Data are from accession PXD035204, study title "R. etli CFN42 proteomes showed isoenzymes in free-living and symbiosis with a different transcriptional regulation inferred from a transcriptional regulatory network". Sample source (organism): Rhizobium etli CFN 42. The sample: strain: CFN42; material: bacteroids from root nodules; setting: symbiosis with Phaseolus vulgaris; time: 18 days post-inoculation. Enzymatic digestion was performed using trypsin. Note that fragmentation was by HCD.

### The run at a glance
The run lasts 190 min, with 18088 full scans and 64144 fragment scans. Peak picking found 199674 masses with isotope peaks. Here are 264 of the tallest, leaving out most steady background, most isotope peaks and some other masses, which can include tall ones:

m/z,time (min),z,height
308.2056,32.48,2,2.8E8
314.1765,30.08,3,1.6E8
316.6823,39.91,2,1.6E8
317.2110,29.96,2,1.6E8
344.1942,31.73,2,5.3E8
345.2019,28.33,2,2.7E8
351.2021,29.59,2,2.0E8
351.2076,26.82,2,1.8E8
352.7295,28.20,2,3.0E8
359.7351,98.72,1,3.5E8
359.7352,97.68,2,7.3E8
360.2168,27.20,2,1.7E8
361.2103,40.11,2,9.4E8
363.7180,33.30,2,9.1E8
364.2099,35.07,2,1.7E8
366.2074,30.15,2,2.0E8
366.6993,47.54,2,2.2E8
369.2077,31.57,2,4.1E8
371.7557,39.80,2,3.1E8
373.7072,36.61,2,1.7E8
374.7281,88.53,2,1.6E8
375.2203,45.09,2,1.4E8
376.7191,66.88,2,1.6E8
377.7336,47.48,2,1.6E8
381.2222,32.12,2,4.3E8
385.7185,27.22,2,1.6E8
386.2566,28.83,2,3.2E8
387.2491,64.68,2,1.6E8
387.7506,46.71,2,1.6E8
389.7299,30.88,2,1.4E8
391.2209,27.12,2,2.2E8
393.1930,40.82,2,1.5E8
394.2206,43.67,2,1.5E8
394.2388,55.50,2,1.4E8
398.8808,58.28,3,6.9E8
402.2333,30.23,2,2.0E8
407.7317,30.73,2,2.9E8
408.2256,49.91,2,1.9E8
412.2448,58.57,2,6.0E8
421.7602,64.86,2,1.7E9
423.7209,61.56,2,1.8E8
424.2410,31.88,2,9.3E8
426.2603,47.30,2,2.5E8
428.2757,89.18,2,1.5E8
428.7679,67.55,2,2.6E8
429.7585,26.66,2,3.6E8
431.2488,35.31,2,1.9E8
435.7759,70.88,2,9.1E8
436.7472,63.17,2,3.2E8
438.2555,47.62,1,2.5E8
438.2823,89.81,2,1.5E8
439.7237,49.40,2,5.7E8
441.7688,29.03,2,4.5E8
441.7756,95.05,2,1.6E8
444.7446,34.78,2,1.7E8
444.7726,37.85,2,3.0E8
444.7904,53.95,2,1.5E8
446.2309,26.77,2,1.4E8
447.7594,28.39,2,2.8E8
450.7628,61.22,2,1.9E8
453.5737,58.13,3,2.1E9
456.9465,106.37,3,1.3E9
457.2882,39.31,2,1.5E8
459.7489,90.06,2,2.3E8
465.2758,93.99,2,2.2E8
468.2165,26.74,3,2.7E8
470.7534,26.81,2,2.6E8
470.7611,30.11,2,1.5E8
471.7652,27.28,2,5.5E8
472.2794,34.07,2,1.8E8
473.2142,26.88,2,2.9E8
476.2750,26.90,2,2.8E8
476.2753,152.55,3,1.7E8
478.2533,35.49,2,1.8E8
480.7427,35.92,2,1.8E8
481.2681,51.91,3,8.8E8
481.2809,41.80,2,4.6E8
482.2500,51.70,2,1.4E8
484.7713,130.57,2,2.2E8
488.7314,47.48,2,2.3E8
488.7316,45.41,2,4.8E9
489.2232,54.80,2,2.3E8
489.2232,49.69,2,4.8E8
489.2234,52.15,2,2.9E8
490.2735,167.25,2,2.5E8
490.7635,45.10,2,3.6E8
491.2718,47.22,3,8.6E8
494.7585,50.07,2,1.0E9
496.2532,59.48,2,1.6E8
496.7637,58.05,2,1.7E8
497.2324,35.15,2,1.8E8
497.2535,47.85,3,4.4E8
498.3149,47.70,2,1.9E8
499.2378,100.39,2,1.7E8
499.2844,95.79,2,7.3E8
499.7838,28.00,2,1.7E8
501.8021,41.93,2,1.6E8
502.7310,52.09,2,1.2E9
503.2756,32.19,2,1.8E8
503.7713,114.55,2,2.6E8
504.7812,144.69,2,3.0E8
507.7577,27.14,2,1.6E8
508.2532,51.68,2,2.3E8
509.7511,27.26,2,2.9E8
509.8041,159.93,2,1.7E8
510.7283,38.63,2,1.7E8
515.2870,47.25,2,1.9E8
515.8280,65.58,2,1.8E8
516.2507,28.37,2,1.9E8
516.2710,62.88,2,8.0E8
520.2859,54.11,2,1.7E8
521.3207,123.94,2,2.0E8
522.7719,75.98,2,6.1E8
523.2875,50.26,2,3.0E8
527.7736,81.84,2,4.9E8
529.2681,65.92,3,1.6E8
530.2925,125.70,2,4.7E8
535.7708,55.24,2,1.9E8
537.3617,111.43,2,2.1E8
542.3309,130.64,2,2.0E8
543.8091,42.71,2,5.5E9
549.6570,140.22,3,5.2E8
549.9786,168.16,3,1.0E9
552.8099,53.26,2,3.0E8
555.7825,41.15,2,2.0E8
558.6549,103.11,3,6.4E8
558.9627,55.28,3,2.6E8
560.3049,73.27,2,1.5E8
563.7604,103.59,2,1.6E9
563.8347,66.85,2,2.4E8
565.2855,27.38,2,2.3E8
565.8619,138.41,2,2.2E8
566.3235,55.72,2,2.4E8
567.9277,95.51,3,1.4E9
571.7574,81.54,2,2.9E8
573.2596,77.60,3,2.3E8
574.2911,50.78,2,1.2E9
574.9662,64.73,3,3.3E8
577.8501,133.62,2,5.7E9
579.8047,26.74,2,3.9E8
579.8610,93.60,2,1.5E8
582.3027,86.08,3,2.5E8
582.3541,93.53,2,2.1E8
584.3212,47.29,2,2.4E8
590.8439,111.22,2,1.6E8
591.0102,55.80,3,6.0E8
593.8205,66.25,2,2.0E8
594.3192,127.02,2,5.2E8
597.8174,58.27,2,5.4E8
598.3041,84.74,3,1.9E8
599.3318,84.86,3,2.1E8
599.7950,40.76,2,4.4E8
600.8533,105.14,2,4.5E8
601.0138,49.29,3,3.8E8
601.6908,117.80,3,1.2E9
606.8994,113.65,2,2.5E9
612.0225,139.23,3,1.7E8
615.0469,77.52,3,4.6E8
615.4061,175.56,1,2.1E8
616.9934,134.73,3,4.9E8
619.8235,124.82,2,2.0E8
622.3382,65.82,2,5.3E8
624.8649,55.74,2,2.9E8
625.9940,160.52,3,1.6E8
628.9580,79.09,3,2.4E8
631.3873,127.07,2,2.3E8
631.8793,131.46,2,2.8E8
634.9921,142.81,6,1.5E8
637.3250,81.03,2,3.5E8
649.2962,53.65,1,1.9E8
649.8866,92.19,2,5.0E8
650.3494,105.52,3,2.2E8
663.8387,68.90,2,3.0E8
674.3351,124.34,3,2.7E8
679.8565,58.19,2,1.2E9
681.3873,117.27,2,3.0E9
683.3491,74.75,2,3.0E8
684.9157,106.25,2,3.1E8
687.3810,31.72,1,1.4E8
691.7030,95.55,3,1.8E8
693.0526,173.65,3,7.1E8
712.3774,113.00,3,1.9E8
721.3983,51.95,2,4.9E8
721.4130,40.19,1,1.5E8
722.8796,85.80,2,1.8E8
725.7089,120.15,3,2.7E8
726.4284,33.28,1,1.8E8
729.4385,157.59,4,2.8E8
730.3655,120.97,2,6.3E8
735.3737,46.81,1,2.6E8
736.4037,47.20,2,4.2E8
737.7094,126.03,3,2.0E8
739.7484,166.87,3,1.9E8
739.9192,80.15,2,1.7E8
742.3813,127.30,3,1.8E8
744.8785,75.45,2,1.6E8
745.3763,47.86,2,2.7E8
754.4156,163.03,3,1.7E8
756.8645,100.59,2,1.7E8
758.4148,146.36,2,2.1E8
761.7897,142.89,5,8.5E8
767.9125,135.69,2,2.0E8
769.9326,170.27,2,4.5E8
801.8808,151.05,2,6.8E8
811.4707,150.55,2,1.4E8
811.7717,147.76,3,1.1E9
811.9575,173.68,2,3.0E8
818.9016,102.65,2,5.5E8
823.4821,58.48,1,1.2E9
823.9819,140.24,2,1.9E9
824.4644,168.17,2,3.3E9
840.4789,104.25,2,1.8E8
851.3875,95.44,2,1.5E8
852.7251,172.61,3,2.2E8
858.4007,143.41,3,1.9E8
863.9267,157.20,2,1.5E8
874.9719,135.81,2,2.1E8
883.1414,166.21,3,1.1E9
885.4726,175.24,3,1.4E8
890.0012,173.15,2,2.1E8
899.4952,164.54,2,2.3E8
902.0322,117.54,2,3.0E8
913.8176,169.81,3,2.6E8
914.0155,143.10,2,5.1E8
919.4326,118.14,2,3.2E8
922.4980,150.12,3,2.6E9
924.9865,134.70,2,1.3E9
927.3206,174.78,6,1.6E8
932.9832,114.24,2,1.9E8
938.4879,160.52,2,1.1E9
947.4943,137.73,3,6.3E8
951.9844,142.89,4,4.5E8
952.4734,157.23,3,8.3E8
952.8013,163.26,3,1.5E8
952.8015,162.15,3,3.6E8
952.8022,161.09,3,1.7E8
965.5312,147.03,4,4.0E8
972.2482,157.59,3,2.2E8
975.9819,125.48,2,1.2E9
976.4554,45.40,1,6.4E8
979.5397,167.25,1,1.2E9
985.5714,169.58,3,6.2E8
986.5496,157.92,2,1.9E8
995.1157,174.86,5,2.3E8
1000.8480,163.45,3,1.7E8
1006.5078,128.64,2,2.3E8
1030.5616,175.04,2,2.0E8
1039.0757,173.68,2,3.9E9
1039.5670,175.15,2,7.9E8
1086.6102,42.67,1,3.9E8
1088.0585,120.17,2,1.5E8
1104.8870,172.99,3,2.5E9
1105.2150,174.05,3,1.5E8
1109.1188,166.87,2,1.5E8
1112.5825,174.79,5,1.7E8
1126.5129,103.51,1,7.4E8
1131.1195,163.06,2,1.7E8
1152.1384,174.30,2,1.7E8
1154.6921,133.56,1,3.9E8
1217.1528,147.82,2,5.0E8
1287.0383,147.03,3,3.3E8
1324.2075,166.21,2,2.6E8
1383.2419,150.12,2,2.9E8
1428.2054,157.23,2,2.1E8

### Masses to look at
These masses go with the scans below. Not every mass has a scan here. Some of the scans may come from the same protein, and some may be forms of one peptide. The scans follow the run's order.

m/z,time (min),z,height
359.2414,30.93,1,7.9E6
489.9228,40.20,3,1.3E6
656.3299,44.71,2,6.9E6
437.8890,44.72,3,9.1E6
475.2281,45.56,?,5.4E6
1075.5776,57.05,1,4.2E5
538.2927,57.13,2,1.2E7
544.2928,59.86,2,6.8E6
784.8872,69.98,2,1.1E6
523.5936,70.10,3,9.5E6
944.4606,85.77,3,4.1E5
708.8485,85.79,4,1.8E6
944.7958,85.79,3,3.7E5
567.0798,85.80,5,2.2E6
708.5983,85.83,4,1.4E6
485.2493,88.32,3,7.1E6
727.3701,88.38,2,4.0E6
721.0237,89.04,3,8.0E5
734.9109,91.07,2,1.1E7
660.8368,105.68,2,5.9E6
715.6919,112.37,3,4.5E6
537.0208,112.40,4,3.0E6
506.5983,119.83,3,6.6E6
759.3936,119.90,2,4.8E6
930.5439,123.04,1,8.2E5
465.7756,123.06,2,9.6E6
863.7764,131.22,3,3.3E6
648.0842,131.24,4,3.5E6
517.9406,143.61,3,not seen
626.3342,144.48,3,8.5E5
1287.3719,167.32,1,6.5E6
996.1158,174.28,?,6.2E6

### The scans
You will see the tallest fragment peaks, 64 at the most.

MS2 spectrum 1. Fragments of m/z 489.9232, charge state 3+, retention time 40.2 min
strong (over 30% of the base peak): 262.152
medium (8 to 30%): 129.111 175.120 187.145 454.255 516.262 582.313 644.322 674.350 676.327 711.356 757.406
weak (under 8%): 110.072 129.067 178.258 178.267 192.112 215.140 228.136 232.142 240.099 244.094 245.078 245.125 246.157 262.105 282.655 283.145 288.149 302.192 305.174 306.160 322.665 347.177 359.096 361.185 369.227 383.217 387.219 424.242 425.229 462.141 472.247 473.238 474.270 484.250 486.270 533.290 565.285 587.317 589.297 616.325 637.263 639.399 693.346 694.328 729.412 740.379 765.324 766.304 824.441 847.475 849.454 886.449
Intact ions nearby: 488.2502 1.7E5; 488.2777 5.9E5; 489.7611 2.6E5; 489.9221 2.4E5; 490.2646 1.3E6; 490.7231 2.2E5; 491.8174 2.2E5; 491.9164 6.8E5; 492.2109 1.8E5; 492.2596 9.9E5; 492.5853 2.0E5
Suggested sequence: RMVEQLEQAHAR, 99%
Source protein: Lysine--tRNA ligase (lysS, Q2K424)
Peak identities: 175.120 (y1 +R), 246.157 (y2 +A), 383.217 (y3 +H), 192.112 (y3++), 454.255 (y4 +A), 582.313 (y5 +Q), 711.356 (y6 +E), 824.441 (y7 +L), 361.185 (y9+++ +EQ), 288.149 (b2 +RM), 387.219 (b3 +V), 516.262 (b4 +E), 644.322 (b5 +Q), 322.665 (b5++), 757.406 (b6 +L), 886.449 (b7 +E), 565.285 (y5-NH3), 283.145 (y5-NH3++), 693.346 (y6-H2O), 694.328 (y6-NH3), 347.177 (y6-H2O++), 740.379 (b6-NH3), 616.325 (a5), 729.412 (a6), 484.250 (precursor-NH3+++), 110.072 (imm H)

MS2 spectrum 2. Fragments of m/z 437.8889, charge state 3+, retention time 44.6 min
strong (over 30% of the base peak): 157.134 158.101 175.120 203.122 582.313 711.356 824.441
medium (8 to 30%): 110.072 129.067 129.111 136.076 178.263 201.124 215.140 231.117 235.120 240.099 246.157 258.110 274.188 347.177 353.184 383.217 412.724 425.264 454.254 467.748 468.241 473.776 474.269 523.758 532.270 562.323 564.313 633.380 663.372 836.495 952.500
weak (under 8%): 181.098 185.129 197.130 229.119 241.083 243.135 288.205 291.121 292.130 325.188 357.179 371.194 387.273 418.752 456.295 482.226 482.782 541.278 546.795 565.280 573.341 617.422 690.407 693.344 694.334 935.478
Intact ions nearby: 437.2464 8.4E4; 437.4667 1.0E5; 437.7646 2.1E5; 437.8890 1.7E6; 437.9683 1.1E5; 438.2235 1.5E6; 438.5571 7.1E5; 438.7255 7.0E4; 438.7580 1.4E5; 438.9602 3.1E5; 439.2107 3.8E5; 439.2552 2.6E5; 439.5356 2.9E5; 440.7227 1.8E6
Relative to scan 1, the neutral mass is about 156.10 Da lighter. The peaks in common include scan 1's y1, y2, y3, y4, y5, y6 and y7. Shifted by that mass: that scan's b3 to 231.117 (b2 here).
Suggested sequence: MVEQLEQAHAR, 99%
Source protein: Lysine--tRNA ligase (lysS, Q2K424)
Peak identities: 175.120 (y1 +R), 246.157 (y2 +A), 383.217 (y3 +H), 454.254 (y4 +A), 582.313 (y5 +Q), 711.356 (y6 +E), 824.441 (y7 +L), 412.724 (y7++), 952.500 (y8 +Q), 541.278 (y9++ +E), 231.117 (b2 +MV), 693.344 (y6-H2O), 694.334 (y6-NH3), 347.177 (y6-H2O++), 935.478 (y8-NH3), 467.748 (y8-H2O++), 468.241 (y8-NH3++), 532.270 (y9-H2O++), 203.122 (a2), 201.124 (int VE-CO), 215.140 (int LE-CO), 229.119 (int VE), 240.099 (int EQ-H2O), 243.135 (int LE), 258.110 (int EQ), 353.184 (int EQL-H2O), 357.179 (int VEQ), 371.194 (int EQL), 110.072 (imm H)

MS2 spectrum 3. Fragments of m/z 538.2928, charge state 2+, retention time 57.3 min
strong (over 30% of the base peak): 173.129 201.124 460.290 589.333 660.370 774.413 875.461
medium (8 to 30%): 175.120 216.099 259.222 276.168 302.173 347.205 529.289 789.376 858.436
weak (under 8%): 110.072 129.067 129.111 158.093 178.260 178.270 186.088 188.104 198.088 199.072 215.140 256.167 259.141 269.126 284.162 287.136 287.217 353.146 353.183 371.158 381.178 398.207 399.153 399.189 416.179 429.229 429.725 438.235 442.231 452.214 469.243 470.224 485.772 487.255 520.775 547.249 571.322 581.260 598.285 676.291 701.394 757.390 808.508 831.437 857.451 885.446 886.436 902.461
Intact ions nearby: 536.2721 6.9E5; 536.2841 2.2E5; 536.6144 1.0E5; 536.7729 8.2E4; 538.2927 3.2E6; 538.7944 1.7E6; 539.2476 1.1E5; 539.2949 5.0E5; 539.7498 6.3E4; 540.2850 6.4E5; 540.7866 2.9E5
Suggested sequence: SLTNAELATR, 99%
Source protein: Lysine--tRNA ligase (lysS, Q2K424)
Peak identities: 175.120 (y1 +R), 276.168 (y2 +T), 347.205 (y3 +A), 460.290 (y4 +L), 589.333 (y5 +E), 660.370 (y6 +A), 774.413 (y7 +N), 875.461 (y8 +T), 438.235 (y8++), 201.124 (b2 +SL), 302.173 (b3 +T), 487.255 (b5 +NA), 158.093 (y1-NH3), 259.141 (y2-NH3), 571.322 (y5-H2O), 757.390 (y7-NH3), 857.451 (y8-H2O), 858.436 (y8-NH3), 429.229 (y8-H2O++), 429.725 (y8-NH3++), 485.772 (y9-H2O++), 284.162 (b3-H2O), 398.207 (b4-H2O), 399.189 (b4-NH3), 469.243 (b5-H2O), 470.224 (b5-NH3), 598.285 (b6-H2O), 173.129 (a2), 529.289 (precursor-H2O++), 186.088 (int NA), 188.104 (int TN-CO), 198.088 (int TN-H2O), 215.140 (int LT), 216.099 (int TN), 269.126 (int TNA-H2O), 287.136 (int TNA), 416.179 (int TNAE)

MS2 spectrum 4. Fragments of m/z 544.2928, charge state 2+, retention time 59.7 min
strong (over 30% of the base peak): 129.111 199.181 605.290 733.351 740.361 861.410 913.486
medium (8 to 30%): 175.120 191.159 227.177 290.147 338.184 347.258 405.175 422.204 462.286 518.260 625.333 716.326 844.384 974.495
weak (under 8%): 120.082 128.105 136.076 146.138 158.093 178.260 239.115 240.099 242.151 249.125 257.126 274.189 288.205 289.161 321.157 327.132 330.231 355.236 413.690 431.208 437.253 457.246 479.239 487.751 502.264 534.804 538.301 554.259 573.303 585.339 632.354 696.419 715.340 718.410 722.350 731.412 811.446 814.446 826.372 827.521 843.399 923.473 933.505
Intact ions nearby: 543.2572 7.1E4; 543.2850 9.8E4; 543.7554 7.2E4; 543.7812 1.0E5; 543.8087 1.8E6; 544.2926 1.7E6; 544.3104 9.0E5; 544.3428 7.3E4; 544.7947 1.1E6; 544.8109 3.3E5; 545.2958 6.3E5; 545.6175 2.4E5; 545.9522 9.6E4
Suggested sequence: LLQQSLDDR, 99%
Source protein: N-formylglutamate amidohydrolase protein (RHE_CH02888, Q2K680)
Peak identities: 175.120 (y1 +R), 290.147 (y2 +D), 405.175 (y3 +D), 518.260 (y4 +L), 605.290 (y5 +S), 733.351 (y6 +Q), 861.410 (y7 +Q), 431.208 (y7++), 974.495 (y8 +L), 487.751 (y8++), 227.177 (b2 +LL), 355.236 (b3 +Q), 158.093 (y1-NH3), 715.340 (y6-H2O), 716.326 (y6-NH3), 843.399 (y7-H2O), 844.384 (y7-NH3), 422.204 (y7-H2O++), 479.239 (y8-NH3++), 199.181 (a2), 242.151 (int LQ), 257.126 (int QQ), 457.246 (int LQQS)

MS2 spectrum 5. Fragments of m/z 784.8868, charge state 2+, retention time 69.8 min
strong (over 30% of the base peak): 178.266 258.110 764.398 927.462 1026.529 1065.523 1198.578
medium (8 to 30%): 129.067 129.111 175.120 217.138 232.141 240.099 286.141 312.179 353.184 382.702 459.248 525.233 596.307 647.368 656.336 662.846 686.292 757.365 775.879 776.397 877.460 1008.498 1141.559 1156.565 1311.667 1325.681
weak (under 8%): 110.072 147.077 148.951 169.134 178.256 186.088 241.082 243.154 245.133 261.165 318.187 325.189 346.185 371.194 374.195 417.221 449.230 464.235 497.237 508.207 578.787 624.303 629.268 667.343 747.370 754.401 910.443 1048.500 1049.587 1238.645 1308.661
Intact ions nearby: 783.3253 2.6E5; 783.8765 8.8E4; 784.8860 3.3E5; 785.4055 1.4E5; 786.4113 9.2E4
Suggested sequence: EQIGDVYPAHFHR, 99%
Source protein: Lysine--tRNA ligase (lysS, Q2K424)
Peak identities: 175.120 (y1 +R), 312.179 (y2 +H), 459.248 (y3 +F), 596.307 (y4 +H), 667.343 (y5 +A), 764.398 (y6 +P), 382.702 (y6++), 927.462 (y7 +Y), 464.235 (y7++), 1026.529 (y8 +V), 1141.559 (y9 +D), 1198.578 (y10 +G), 1311.667 (y11 +I), 656.336 (y11++), 258.110 (b2 +EQ), 371.194 (b3 +I), 747.370 (y6-NH3), 910.443 (y7-NH3), 240.099 (b2-H2O), 241.082 (b2-NH3), 353.184 (b3-H2O), 525.233 (b5-H2O), 624.303 (b6-H2O), 775.879 (precursor-H2O++), 286.141 (int IGD), 110.072 (imm H)

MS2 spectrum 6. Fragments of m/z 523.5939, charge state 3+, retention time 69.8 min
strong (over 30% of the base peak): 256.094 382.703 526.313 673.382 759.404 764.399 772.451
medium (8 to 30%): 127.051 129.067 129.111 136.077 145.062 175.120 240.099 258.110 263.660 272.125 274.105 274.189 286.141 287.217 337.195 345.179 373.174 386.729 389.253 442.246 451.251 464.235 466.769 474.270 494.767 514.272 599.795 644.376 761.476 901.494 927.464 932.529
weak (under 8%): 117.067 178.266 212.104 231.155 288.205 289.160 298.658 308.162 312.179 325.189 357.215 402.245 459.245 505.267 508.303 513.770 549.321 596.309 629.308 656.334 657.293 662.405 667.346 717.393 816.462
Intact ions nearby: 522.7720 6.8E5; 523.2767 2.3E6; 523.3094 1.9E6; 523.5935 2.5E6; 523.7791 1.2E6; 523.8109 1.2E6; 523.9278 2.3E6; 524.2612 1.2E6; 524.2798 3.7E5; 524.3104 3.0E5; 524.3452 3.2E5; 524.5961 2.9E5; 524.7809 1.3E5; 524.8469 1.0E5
Same neutral mass as scan 5, at another charge and at about the same time. Recurring here: scan 5's y3, y4, y5, y6, y6++, y7, y7++ and y11++.
Suggested sequence: EQIGDVYPAHFHR, 99%
Source protein: Lysine--tRNA ligase (lysS, Q2K424)
Peak identities: 175.120 (y1 +R), 312.179 (y2 +H), 459.245 (y3 +F), 596.309 (y4 +H), 298.658 (y4++), 667.346 (y5 +A), 764.399 (y6 +P), 382.703 (y6++), 927.464 (y7 +Y), 464.235 (y7++), 513.770 (y8++ +V), 599.795 (y10++ +GD), 656.334 (y11++ +I), 258.110 (b2 +EQ), 629.308 (b11++), 240.099 (b2-H2O), 272.125 (int GDV), 286.141 (int IGD), 136.077 (imm Y)
Likely also present: GTDVQAWIR (2+), giving 274.105 (b3), 288.205 (y2), 373.174 (b4), 673.382 (y5), 772.451 (y6)

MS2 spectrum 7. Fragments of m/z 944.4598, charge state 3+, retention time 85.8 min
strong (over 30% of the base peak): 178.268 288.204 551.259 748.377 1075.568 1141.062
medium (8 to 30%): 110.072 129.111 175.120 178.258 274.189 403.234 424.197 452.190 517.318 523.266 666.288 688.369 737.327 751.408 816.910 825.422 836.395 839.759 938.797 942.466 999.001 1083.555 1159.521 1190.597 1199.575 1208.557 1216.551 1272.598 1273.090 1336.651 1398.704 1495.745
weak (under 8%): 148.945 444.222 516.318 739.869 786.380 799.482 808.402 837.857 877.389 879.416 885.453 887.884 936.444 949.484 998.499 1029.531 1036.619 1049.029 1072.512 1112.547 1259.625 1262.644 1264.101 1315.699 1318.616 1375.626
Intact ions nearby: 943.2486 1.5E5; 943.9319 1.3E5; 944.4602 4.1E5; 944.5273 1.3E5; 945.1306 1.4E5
Suggested sequence: AGADHVDAVLYSHPHADHIHGIDDLR, 99%
Source protein: Probable metal-dependent hydrolase protein (RHE_CH02155, Q2K898)
Peak identities: 175.120 (y1 +R), 288.204 (y2 +L), 403.234 (y3 +D), 688.369 (y6 +GID), 825.422 (y7 +H), 1075.568 (y9 +HI), 1190.597 (y10 +D), 1398.704 (y12 +HA), 1495.745 (y13 +P), 748.377 (y13++), 816.910 (y14++ +H), 998.499 (y17++ +LYS), 1083.555 (y19++ +AV), 1141.062 (y20++ +D), 452.190 (b5), 551.259 (b6 +V), 666.288 (b7 +D), 737.327 (b8 +A), 836.395 (b9 +V), 949.484 (b10 +L), 1112.547 (b11 +Y), 1199.575 (b12 +S), 1336.651 (b13 +H), 1072.512 (b20++), 1272.598 (b24++), 808.402 (y7-NH3), 739.869 (y13-NH3++), 1318.616 (b13-H2O), 424.197 (a5), 523.266 (a6), 938.797 (precursor-NH3+++), 110.072 (imm H), 999.001 (y17++ isotope), 1273.090 (b24++ isotope)

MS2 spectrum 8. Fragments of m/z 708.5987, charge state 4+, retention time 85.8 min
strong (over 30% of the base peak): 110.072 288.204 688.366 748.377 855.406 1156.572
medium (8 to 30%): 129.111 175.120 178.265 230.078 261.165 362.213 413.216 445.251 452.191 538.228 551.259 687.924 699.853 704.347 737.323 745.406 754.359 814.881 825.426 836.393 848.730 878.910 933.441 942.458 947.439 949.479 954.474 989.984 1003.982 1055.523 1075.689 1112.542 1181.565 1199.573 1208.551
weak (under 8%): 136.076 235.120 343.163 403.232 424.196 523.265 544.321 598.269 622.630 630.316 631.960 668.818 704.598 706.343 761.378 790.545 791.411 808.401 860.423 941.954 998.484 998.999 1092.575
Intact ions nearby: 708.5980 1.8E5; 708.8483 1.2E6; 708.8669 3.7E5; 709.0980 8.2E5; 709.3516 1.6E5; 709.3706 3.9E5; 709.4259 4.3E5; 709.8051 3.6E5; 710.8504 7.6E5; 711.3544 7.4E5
The same neutral mass as scan 7, at another charge and at about the same time. Shared peaks include that scan's b11, b12, y1, y2, y3, y6, y7 and y13++.
Suggested sequence: AGADHVDAVLYSHPHADHIHGIDDLR, 99%
Source protein: Probable metal-dependent hydrolase protein (RHE_CH02155, Q2K898)
Peak identities: 175.120 (y1 +R), 288.204 (y2 +L), 403.232 (y3 +D), 688.366 (y6 +GID), 825.426 (y7 +H), 413.216 (y7++), 699.853 (y12++), 748.377 (y13++ +P), 860.423 (y15++ +SH), 941.954 (y16++ +Y), 452.191 (b5), 551.259 (b6 +V), 737.323 (b8 +DA), 836.393 (b9 +V), 949.479 (b10 +L), 1112.542 (b11 +Y), 1199.573 (b12 +S), 668.818 (b13++ +H), 878.910 (b17++), 947.439 (b18++ +H), 631.960 (b18+++), 1003.982 (b19++ +I), 848.730 (b24+++), 808.401 (y7-NH3), 933.441 (y16-NH3++), 989.984 (y17-NH3++), 1181.565 (b12-H2O), 424.196 (a5), 523.265 (a6), 704.347 (precursor-NH3++++), 235.120 (int HP), 110.072 (imm H), 136.076 (imm Y), 704.598 (precursor-NH3++++ isotope), 942.458 (y16++ isotope)

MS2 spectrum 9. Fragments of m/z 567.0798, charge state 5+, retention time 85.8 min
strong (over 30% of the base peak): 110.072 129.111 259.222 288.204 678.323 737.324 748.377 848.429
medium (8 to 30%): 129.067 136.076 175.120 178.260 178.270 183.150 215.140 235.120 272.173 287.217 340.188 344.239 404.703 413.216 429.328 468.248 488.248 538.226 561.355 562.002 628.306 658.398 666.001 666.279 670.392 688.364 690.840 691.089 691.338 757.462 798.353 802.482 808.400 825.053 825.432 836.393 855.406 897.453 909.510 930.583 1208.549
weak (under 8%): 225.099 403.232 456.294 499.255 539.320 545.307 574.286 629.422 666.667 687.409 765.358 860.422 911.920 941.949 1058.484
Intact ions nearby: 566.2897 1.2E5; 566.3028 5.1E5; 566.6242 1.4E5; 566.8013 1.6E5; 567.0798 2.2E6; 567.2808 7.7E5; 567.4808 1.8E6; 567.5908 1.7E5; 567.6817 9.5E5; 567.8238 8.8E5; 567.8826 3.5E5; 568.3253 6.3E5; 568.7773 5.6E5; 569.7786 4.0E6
The same neutral mass as scan 8, at another charge and at about the same time. Recurring here: scan 8's y2, y3, y6, y7, y7++, y13++, y15++ and y16++.
Suggested sequence: AGADHVDAVLYSHPHADHIHGIDDLR, 90%
Source protein: Probable metal-dependent hydrolase protein (RHE_CH02155, Q2K898)
Peak identities: 175.120 (y1 +R), 288.204 (y2 +L), 403.232 (y3 +D), 688.364 (y6 +GID), 825.432 (y7 +H), 413.216 (y7++), 748.377 (y13++), 499.255 (y13+++), 860.422 (y15++ +SH), 941.949 (y16++ +Y), 628.306 (y16+++), 666.001 (y17+++ +L), 129.067 (b2 +AG), 737.324 (b8), 836.393 (b9 +V), 808.400 (y7-NH3), 404.703 (y7-NH3++), 690.840 (y12-H2O++), 691.338 (y12-NH3++), 225.099 (int SH), 235.120 (int HP), 110.072 (imm H), 136.076 (imm Y)

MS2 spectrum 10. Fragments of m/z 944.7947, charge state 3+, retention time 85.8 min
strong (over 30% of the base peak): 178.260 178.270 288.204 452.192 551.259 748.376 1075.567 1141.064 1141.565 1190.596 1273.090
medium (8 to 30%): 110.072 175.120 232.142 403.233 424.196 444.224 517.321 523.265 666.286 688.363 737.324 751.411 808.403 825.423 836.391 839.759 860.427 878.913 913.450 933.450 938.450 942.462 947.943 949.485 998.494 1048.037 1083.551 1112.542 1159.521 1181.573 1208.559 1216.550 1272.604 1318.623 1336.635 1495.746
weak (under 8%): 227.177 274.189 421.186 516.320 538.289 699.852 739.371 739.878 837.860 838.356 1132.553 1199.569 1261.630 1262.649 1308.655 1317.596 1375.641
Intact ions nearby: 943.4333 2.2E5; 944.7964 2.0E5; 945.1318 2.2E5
Suggested sequence: AGADHVDAVLYSHPHADHIHGIDDLR picked at isotope +1, 99%
Source protein: Probable metal-dependent hydrolase protein (RHE_CH02155, Q2K898)
Peak identities: 175.120 (y1 +R), 288.204 (y2 +L), 403.233 (y3 +D), 688.363 (y6 +GID), 825.423 (y7 +H), 1075.567 (y9 +HI), 538.289 (y9++), 1190.596 (y10 +D), 1261.630 (y11 +A), 699.852 (y12++ +H), 1495.746 (y13 +P), 748.376 (y13++), 860.427 (y15++ +SH), 998.494 (y17++ +LY), 1048.037 (y18++ +V), 1083.551 (y19++ +A), 1141.064 (y20++ +D), 452.192 (b5), 551.259 (b6 +V), 666.286 (b7 +D), 737.324 (b8 +A), 836.391 (b9 +V), 949.485 (b10 +L), 1112.542 (b11 +Y), 1199.569 (b12 +S), 1336.635 (b13 +H), 878.913 (b17++), 1272.604 (b24++), 808.403 (y7-NH3), 739.371 (y13-H2O++), 933.450 (y16-NH3++), 1132.553 (y20-NH3++), 1181.573 (b12-H2O), 1318.623 (b13-H2O), 424.196 (a5), 523.265 (a6), 938.450 (precursor-H2O+++), 421.186 (int PHAD), 110.072 (imm H), 739.878 (y13-H2O++ isotope), 1141.565 (y20++ isotope)

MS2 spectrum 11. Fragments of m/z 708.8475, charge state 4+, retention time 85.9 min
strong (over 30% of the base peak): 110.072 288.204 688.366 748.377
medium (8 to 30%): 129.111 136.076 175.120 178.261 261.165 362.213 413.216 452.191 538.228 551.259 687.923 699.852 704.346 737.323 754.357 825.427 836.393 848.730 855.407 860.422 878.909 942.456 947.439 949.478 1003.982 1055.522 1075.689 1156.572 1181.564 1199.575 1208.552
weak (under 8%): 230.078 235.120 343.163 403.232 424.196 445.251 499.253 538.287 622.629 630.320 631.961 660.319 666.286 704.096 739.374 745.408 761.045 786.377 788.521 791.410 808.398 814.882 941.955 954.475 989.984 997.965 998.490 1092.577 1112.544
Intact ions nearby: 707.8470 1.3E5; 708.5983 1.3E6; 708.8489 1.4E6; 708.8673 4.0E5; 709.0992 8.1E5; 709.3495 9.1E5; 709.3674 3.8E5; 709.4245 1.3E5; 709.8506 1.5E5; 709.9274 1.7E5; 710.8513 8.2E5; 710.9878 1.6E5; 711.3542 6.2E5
Suggested sequence: AGADHVDAVLYSHPHADHIHGIDDLR picked at isotope +1, 99%
Source protein: Probable metal-dependent hydrolase protein (RHE_CH02155, Q2K898)
Peak identities: 175.120 (y1 +R), 288.204 (y2 +L), 403.232 (y3 +D), 688.366 (y6 +GID), 825.427 (y7 +H), 413.216 (y7++), 538.287 (y9++ +HI), 699.852 (y12++ +HAD), 748.377 (y13++ +P), 499.253 (y13+++), 860.422 (y15++ +SH), 941.955 (y16++ +Y), 998.490 (y17++ +L), 761.045 (y20+++ +DAV), 452.191 (b5), 551.259 (b6 +V), 666.286 (b7 +D), 737.323 (b8 +A), 836.393 (b9 +V), 949.478 (b10 +L), 1112.544 (b11 +Y), 1199.575 (b12 +S), 878.909 (b17++), 947.439 (b18++ +H), 631.961 (b18+++), 1003.982 (b19++ +I), 848.730 (b24+++), 808.398 (y7-NH3), 739.374 (y13-H2O++), 989.984 (y17-NH3++), 1181.564 (b12-H2O), 424.196 (a5), 704.096 (precursor-H2O++++), 704.346 (precursor-NH3++++), 235.120 (int HP), 110.072 (imm H), 136.076 (imm Y), 942.456 (y16++ isotope)

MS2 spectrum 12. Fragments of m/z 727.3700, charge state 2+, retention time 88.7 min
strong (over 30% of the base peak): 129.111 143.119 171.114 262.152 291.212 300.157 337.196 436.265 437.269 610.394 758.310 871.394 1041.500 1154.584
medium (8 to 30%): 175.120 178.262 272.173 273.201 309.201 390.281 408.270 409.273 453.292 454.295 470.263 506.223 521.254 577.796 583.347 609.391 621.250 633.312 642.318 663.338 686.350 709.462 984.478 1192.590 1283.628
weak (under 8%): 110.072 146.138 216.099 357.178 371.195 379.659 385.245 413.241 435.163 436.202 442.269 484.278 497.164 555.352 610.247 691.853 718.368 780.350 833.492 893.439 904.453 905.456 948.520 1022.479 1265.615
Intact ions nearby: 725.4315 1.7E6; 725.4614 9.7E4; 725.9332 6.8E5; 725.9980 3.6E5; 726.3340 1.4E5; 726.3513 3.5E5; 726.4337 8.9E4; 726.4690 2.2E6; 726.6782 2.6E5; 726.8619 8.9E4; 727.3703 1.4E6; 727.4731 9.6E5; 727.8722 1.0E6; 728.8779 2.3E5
Suggested sequence: AVELGILHDEDSR, 99%
Source protein: N-formylglutamate amidohydrolase protein (RHE_CH02888, Q2K680)
Peak identities: 175.120 (y1 +R), 262.152 (y2 +S), 506.223 (y4 +ED), 621.250 (y5 +D), 758.310 (y6 +H), 379.659 (y6++), 871.394 (y7 +L), 436.202 (y7++), 984.478 (y8 +I), 1041.500 (y9 +G), 521.254 (y9++), 1154.584 (y10 +L), 577.796 (y10++), 1283.628 (y11 +E), 642.318 (y11++), 691.853 (y12++ +V), 171.114 (b2 +AV), 300.157 (b3 +E), 413.241 (b4 +L), 470.263 (b5 +G), 583.347 (b6 +I), 833.492 (b8 +LH), 948.520 (b9 +D), 1192.590 (b11 +ED), 1265.615 (y11-H2O), 633.312 (y11-H2O++), 143.119 (a2), 385.245 (a4), 442.269 (a5), 555.352 (a6), 718.368 (precursor-H2O++), 497.164 (int HDED), 110.072 (imm H)

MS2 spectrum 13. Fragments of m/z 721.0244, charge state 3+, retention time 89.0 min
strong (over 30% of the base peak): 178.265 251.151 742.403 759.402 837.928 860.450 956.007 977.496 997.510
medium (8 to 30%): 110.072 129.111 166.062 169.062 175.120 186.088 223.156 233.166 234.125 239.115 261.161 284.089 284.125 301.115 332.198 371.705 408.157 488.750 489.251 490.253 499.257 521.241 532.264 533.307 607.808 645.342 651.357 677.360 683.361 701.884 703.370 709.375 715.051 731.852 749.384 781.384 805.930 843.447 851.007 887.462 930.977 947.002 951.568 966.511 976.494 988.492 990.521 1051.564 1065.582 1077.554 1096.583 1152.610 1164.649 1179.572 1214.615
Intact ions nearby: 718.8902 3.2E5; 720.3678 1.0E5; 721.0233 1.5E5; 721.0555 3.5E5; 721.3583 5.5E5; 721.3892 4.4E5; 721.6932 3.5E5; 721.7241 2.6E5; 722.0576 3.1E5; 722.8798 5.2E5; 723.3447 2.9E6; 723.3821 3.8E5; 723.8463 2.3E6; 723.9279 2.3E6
Suggested sequence: GQDSVIVTM(+15.99)HSFTPIYHGR, 99%
Source protein: N-formylglutamate amidohydrolase protein (RHE_CH02888, Q2K680)
Peak identities: 175.120 (y1 +R), 532.264 (y4 +YHG), 742.403 (y6 +PI), 371.705 (y6++), 843.447 (y7 +T), 990.521 (y8 +F), 1077.554 (y9 +S), 1214.615 (y10 +H), 607.808 (y10++), 731.852 (y12++ +TM(+15.99)), 781.384 (y13++ +V), 837.928 (y14++ +I), 887.462 (y15++ +V), 930.977 (y16++ +S), 988.492 (y17++ +D), 186.088 (b2 +GQ), 301.115 (b3 +D), 749.384 (y13-CH4SO++), 805.930 (y14-CH4SO++), 169.062 (b2-NH3), 284.089 (b3-NH3), 110.072 (imm H)

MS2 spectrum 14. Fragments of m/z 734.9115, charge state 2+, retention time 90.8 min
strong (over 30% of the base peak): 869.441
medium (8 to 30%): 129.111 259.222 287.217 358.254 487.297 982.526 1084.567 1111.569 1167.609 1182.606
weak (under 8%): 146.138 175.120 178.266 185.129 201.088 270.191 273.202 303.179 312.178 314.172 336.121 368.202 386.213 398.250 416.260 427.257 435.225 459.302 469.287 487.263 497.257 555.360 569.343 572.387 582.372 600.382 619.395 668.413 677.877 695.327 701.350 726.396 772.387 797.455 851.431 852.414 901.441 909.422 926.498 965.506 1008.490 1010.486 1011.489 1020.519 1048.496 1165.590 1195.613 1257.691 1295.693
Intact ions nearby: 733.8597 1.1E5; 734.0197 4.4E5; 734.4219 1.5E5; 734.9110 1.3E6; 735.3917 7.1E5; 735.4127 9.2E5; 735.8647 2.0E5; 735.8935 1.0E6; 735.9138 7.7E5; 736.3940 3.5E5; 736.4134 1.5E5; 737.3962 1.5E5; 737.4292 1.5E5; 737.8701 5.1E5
Suggested sequence: unknown

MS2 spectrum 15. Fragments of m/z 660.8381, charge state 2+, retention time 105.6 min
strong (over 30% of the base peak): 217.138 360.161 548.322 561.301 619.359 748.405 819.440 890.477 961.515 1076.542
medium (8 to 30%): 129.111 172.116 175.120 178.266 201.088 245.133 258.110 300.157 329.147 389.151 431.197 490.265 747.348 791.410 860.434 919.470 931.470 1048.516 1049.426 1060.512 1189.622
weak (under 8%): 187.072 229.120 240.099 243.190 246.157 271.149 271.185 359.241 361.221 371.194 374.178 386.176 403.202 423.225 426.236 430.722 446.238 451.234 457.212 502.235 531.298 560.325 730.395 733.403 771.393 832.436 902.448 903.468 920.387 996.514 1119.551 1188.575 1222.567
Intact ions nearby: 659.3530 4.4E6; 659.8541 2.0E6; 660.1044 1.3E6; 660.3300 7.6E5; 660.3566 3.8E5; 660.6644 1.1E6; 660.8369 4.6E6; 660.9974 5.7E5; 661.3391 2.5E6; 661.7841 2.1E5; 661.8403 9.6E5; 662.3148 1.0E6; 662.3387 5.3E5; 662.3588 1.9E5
Suggested sequence: MLDAAAEAPLYR, 99%
Source protein: N-formylglutamate amidohydrolase protein (RHE_CH02888, Q2K680)
Peak identities: 175.120 (y1 +R), 548.322 (y4 +PLY), 619.359 (y5 +A), 748.405 (y6 +E), 819.440 (y7 +A), 890.477 (y8 +A), 961.515 (y9 +A), 1076.542 (y10 +D), 1189.622 (y11 +L), 245.133 (b2 +ML), 360.161 (b3 +D), 431.197 (b4 +A), 502.235 (b5 +A), 531.298 (y4-NH3), 730.395 (y6-H2O), 217.138 (a2), 403.202 (a4), 187.072 (int DA), 201.088 (int AE), 229.120 (int LD), 258.110 (int DAA), 300.157 (int LDA), 329.147 (int DAAA), 371.194 (int LDAA)
Likely also present: RISEM(+15.99)GGLAEQMVAESVR (3+), giving 361.221 (y3), 490.265 (y4), 561.301 (y5), 747.348 (b7), 791.410 (y7), 860.434 (b8), 919.470 (y8), 931.470 (b9), 1048.516 (y9), 1060.512 (b10), 1119.551 (y10), 1188.575 (b11)

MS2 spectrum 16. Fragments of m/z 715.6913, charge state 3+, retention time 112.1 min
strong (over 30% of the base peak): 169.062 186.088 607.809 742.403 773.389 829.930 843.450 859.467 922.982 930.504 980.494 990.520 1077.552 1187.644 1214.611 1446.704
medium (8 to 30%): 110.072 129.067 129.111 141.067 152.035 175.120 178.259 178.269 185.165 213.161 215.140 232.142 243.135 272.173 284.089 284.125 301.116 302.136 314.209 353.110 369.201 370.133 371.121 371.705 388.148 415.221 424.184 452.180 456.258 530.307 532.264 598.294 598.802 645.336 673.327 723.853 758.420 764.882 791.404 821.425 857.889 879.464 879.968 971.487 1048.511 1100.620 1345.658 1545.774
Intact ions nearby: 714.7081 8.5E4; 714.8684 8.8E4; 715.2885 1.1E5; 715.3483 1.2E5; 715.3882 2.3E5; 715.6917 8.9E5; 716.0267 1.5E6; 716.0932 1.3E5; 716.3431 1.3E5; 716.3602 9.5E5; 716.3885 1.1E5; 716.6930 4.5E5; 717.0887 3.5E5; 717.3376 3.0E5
Compared with scan 13, this peptide measures about 16.00 Da lighter. Recurring here: scan 13's y4, y6, y6++, y7, y8, y9, y10 and y10++. Moved by the same mass, divided by the ion's charge: that scan's y12++ to 723.853, y13++ to 773.389, y14++ to 829.930, y15++ to 879.464, y16++ to 922.982.
Suggested sequence: GQDSVIVTMHSFTPIYHGR, 99%
Source protein: N-formylglutamate amidohydrolase protein (RHE_CH02888, Q2K680)
Peak identities: 175.120 (y1 +R), 232.142 (y2 +G), 369.201 (y3 +H), 532.264 (y4 +Y), 742.403 (y6 +PI), 371.705 (y6++), 843.450 (y7 +T), 990.520 (y8 +F), 1077.552 (y9 +S), 1214.611 (y10 +H), 607.809 (y10++), 1345.658 (y11 +M), 673.327 (y11++), 1446.704 (y12 +T), 723.853 (y12++), 1545.774 (y13 +V), 773.389 (y13++), 829.930 (y14++ +I), 879.464 (y15++ +V), 922.982 (y16++ +S), 980.494 (y17++ +D), 186.088 (b2 +GQ), 301.116 (b3 +D), 388.148 (b4 +S), 598.802 (y10-H2O++), 764.882 (y13-NH3++), 821.425 (y14-NH3++), 971.487 (y17-H2O++), 169.062 (b2-NH3), 284.089 (b3-NH3), 370.133 (b4-H2O), 371.121 (b4-NH3), 185.165 (int VI-CO), 213.161 (int VI), 284.125 (int DSV-H2O), 302.136 (int DSV), 314.209 (int IVT), 415.221 (int DSVI), 110.072 (imm H), 879.968 (y15++ isotope)

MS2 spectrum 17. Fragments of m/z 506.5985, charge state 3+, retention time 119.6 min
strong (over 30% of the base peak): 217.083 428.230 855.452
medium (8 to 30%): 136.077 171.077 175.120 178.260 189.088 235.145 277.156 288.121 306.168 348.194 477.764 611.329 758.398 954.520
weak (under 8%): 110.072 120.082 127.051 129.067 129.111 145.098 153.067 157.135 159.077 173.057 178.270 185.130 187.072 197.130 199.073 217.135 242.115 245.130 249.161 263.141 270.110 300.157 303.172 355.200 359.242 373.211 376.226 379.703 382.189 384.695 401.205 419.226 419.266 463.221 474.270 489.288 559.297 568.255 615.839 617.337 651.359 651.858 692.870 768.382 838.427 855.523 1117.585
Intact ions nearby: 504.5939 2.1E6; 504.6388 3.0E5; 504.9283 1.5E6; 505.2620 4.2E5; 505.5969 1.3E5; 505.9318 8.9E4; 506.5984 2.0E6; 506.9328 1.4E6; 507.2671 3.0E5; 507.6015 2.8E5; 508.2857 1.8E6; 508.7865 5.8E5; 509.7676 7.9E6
Suggested sequence: TDALYVPFHDAIR, 99%
Source protein: N-formylglutamate amidohydrolase protein (RHE_CH02888, Q2K680)
Peak identities: 175.120 (y1 +R), 359.242 (y3 +AI), 474.270 (y4 +D), 611.329 (y5 +H), 306.168 (y5++), 758.398 (y6 +F), 379.703 (y6++), 855.452 (y7 +P), 428.230 (y7++), 954.520 (y8 +V), 477.764 (y8++), 1117.585 (y9 +Y), 559.297 (y9++), 615.839 (y10++ +L), 651.359 (y11++ +A), 217.083 (b2 +TD), 288.121 (b3 +A), 401.205 (b4 +L), 838.427 (y7-NH3), 419.226 (y7-H2O++), 199.073 (b2-H2O), 270.110 (b3-H2O), 189.088 (a2), 373.211 (a4), 157.135 (int AL-CO), 159.077 (int DA-CO), 185.130 (int AL), 187.072 (int DA), 197.130 (int VP), 217.135 (int PF-CO), 235.145 (int YV-CO), 245.130 (int PF), 249.161 (int LY-CO), 263.141 (int YV), 277.156 (int LY), 300.157 (int DAL), 348.194 (int ALY), 376.226 (int LYV), 382.189 (int PFH), 463.221 (int DALY), 568.255 (int PFHDA), 110.072 (imm H), 120.082 (imm F), 136.077 (imm Y), 651.858 (y11++ isotope)

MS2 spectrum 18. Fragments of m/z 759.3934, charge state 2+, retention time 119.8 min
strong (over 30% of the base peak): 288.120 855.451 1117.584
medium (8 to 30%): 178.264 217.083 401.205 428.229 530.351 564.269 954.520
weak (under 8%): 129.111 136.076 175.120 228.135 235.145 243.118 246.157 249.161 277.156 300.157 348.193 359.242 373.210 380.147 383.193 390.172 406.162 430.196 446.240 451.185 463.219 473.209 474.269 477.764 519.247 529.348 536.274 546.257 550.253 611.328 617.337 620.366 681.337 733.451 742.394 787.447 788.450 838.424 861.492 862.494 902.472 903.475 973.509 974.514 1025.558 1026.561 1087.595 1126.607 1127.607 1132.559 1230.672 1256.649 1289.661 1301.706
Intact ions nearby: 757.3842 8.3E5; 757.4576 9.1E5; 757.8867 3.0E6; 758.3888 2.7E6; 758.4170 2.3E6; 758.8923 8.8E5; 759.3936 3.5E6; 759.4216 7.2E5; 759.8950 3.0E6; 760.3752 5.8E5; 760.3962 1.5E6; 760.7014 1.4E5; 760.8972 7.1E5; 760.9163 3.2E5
The same neutral mass as scan 17, in a different charge state and at about the same time. The peaks in common include that scan's y3, y4, y5, y7, y7++, y8, y8++ and y9.
Suggested sequence: TDALYVPFHDAIR, 99%
Source protein: N-formylglutamate amidohydrolase protein (RHE_CH02888, Q2K680)
Peak identities: 175.120 (y1 +R), 359.242 (y3 +AI), 474.269 (y4 +D), 611.328 (y5 +H), 855.451 (y7 +PF), 428.229 (y7++), 954.520 (y8 +V), 477.764 (y8++), 1117.584 (y9 +Y), 1230.672 (y10 +L), 1301.706 (y11 +A), 217.083 (b2 +TD), 288.120 (b3 +A), 401.205 (b4 +L), 564.269 (b5 +Y), 838.424 (y7-NH3), 383.193 (b4-H2O), 546.257 (b5-H2O), 373.210 (a4), 536.274 (a5), 249.161 (int LY-CO), 277.156 (int LY), 300.157 (int DAL), 348.193 (int ALY), 463.219 (int DALY), 681.337 (int PFHDAI), 136.076 (imm Y)

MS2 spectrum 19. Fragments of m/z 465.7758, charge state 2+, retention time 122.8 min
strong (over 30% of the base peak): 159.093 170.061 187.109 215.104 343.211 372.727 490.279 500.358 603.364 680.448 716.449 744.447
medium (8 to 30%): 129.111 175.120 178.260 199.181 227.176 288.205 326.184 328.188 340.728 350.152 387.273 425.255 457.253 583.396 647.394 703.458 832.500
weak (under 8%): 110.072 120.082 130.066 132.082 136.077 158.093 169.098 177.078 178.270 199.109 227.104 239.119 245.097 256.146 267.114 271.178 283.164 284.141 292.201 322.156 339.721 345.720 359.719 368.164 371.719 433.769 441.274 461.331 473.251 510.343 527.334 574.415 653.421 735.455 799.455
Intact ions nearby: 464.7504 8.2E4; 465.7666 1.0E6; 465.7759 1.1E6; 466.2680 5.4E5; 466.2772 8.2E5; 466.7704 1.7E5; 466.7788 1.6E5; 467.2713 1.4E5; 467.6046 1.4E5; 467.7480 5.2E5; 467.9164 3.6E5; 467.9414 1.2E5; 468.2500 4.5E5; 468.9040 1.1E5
Suggested sequence: DVILFPAR, 99%
Source protein: Lysine--tRNA ligase (lysS, Q2K424)
Peak identities: 175.120 (y1 +R), 343.211 (y3 +PA), 490.279 (y4 +F), 603.364 (y5 +L), 716.449 (y6 +I), 215.104 (b2 +DV), 328.188 (b3 +I), 441.274 (b4 +L), 158.093 (y1-NH3), 326.184 (y3-NH3), 473.251 (y4-NH3), 187.109 (a2), 169.098 (int PA), 199.181 (int IL-CO), 227.176 (int IL), 120.082 (imm F)

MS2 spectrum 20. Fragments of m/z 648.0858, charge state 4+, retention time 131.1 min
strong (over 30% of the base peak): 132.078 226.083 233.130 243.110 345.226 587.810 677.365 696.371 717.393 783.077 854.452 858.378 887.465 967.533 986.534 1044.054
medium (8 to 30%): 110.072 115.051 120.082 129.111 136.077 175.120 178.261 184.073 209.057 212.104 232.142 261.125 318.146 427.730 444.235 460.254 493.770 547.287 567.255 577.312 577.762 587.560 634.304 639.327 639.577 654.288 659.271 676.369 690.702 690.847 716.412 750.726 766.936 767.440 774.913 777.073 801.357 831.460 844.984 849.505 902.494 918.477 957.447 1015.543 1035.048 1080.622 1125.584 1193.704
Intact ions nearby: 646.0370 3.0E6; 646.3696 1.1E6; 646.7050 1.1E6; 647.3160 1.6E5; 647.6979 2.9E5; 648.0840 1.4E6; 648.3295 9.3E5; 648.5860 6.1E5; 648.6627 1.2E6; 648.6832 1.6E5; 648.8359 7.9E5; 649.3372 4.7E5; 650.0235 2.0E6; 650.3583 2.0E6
Suggested sequence: NQPYGPEDGVTHTLILHGLSN(+0.98)GLR, 99%
Source protein: N-formylglutamate amidohydrolase protein (RHE_CH02888, Q2K680)
Peak identities: 175.120 (y1 +R), 345.226 (y3 +GL), 460.254 (y4 +N(+0.98)), 547.287 (y5 +S), 717.393 (y7 +GL), 854.452 (y8 +H), 427.730 (y8++), 967.533 (y9 +L), 1080.622 (y10 +I), 1193.704 (y11 +L), 716.412 (y13++ +HT), 766.936 (y14++ +T), 844.984 (y16++ +GV), 902.494 (y17++ +D), 1015.543 (y19++ +PE), 677.365 (y19+++), 1044.054 (y20++ +G), 696.371 (y20+++), 1125.584 (y21++ +Y), 750.726 (y21+++), 783.077 (y22+++ +P), 587.560 (y22++++), 243.110 (b2 +NQ), 1035.048 (y20-H2O++), 226.083 (b2-NH3), 233.130 (int PY-CO), 261.125 (int PY), 318.146 (int PYG), 659.271 (int PYGPED), 110.072 (imm H), 136.077 (imm Y), 587.810 (y22++++ isotope), 767.440 (y14++ isotope)

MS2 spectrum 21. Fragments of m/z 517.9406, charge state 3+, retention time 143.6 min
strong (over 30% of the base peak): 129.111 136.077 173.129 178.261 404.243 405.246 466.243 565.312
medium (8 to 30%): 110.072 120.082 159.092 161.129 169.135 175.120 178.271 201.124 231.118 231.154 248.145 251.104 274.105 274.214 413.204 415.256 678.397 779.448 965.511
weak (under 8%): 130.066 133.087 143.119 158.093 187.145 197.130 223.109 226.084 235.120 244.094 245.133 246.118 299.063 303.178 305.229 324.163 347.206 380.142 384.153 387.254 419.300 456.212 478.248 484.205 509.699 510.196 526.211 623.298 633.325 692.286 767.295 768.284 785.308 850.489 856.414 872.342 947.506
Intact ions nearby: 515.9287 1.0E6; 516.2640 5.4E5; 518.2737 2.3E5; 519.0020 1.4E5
Suggested sequence: SISDALDATLVYQR, 99%
Source protein: N-formylglutamate amidohydrolase protein (RHE_CH02888, Q2K680)
Peak identities: 175.120 (y1 +R), 303.178 (y2 +Q), 466.243 (y3 +Y), 565.312 (y4 +V), 678.397 (y5 +L), 779.448 (y6 +T), 850.489 (y7 +A), 965.511 (y8 +D), 201.124 (b2 +SI), 158.093 (y1-NH3), 947.506 (y8-H2O), 456.212 (b5-H2O), 856.414 (b9-H2O), 173.129 (a2), 274.105 (int SDA), 136.077 (imm Y)

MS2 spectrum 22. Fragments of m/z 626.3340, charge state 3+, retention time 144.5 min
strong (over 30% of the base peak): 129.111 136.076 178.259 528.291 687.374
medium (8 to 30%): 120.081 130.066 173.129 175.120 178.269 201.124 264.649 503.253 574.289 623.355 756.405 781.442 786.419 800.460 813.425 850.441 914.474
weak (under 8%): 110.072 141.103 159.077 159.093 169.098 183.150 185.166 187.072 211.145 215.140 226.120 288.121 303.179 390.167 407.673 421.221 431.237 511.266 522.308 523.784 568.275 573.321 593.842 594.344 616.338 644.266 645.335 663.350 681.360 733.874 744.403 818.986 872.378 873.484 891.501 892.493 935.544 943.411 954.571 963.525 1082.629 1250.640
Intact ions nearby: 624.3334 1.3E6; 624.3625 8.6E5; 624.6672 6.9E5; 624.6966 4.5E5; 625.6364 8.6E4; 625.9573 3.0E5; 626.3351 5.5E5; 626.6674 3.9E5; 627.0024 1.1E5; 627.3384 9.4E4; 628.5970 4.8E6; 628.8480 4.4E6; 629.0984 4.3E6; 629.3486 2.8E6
Suggested sequence: IPEYIAIYTGEVPQQR, 99%
Source protein: Probable transcriptional regulator protein, TetR family (RHE_PF00408, Q2JYN8)
Peak identities: 175.120 (y1 +R), 303.179 (y2 +Q), 431.237 (y3 +Q), 528.291 (y4 +P), 264.649 (y4++), 756.405 (y6 +EV), 813.425 (y7 +G), 914.474 (y8 +T), 211.145 (b2 +IP), 503.253 (b4 +EY), 616.338 (b5 +I), 687.374 (b6 +A), 800.460 (b7 +I), 963.525 (b8 +Y), 1250.640 (b11 +TGE), 511.266 (y4-NH3), 183.150 (a2), 159.077 (int TG), 187.072 (int GE), 226.120 (int PQ), 288.121 (int TGE), 390.167 (int PEY), 574.289 (int PEYIA), 136.076 (imm Y)

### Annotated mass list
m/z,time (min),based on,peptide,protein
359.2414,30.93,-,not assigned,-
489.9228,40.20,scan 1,RMVEQLEQAHAR,lysS
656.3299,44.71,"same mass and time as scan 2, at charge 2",MVEQLEQAHAR,lysS
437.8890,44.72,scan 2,MVEQLEQAHAR,lysS
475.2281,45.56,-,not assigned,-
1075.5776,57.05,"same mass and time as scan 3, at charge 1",SLTNAELATR,lysS
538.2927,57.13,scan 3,SLTNAELATR,lysS
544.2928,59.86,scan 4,LLQQSLDDR,N-formylglutamate amidohydrolase protein (Q2K680)
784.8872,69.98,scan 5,EQIGDVYPAHFHR,lysS
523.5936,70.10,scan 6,EQIGDVYPAHFHR,lysS
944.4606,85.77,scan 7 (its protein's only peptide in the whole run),AGADHVDAVLYSHPHADHIHGIDDLR,Probable metal-dependent hydrolase protein (Q2K898) (rests on one peptide)
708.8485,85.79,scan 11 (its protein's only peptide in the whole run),AGADHVDAVLYSHPHADHIHGIDDLR picked at isotope +1,Probable metal-dependent hydrolase protein (Q2K898) (rests on one peptide)
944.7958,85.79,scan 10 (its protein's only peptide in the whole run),AGADHVDAVLYSHPHADHIHGIDDLR picked at isotope +1,Probable metal-dependent hydrolase protein (Q2K898) (rests on one peptide)
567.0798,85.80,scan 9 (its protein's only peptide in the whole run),AGADHVDAVLYSHPHADHIHGIDDLR,Probable metal-dependent hydrolase protein (Q2K898) (rests on one peptide)
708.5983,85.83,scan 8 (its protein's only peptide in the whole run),AGADHVDAVLYSHPHADHIHGIDDLR,Probable metal-dependent hydrolase protein (Q2K898) (rests on one peptide)
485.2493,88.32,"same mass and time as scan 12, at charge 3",AVELGILHDEDSR,N-formylglutamate amidohydrolase protein (Q2K680)
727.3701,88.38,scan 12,AVELGILHDEDSR,N-formylglutamate amidohydrolase protein (Q2K680)
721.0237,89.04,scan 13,GQDSVIVTM(+15.99)HSFTPIYHGR,N-formylglutamate amidohydrolase protein (Q2K680)
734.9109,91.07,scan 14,not assigned,-
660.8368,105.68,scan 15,MLDAAAEAPLYR,N-formylglutamate amidohydrolase protein (Q2K680)
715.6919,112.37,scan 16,GQDSVIVTMHSFTPIYHGR,N-formylglutamate amidohydrolase protein (Q2K680)
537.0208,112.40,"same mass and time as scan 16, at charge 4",GQDSVIVTMHSFTPIYHGR,N-formylglutamate amidohydrolase protein (Q2K680)
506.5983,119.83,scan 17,TDALYVPFHDAIR,N-formylglutamate amidohydrolase protein (Q2K680)
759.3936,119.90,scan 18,TDALYVPFHDAIR,N-formylglutamate amidohydrolase protein (Q2K680)
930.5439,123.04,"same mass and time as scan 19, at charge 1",DVILFPAR,lysS
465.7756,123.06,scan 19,DVILFPAR,lysS
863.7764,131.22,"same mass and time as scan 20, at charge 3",NQPYGPEDGVTHTLILHGLSN(+0.98)GLR,N-formylglutamate amidohydrolase protein (Q2K680)
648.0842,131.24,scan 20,NQPYGPEDGVTHTLILHGLSN(+0.98)GLR,N-formylglutamate amidohydrolase protein (Q2K680)
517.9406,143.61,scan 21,SISDALDATLVYQR,N-formylglutamate amidohydrolase protein (Q2K680)
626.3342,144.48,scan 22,IPEYIAIYTGEVPQQR,"Probable transcriptional regulator protein, TetR family (Q2JYN8)"
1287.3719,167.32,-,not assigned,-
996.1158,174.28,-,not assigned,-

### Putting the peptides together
- Scans 1, 2, 3, 5, 6 and 19: 5 peptides of Lysine--tRNA ligase (lysS, Q2K424). These scans cover residues 27-49, 431-442 and 486-493 of its 498 residues.
- Scans 4, 12, 13, 15, 16, 17, 18, 20 and 21: 7 peptides of N-formylglutamate amidohydrolase protein (RHE_CH02888, Q2K680). These scans cover residues 42-55, 97-109, 119-137, 140-152, 157-168, 172-195 and 222-230 of its 230 residues.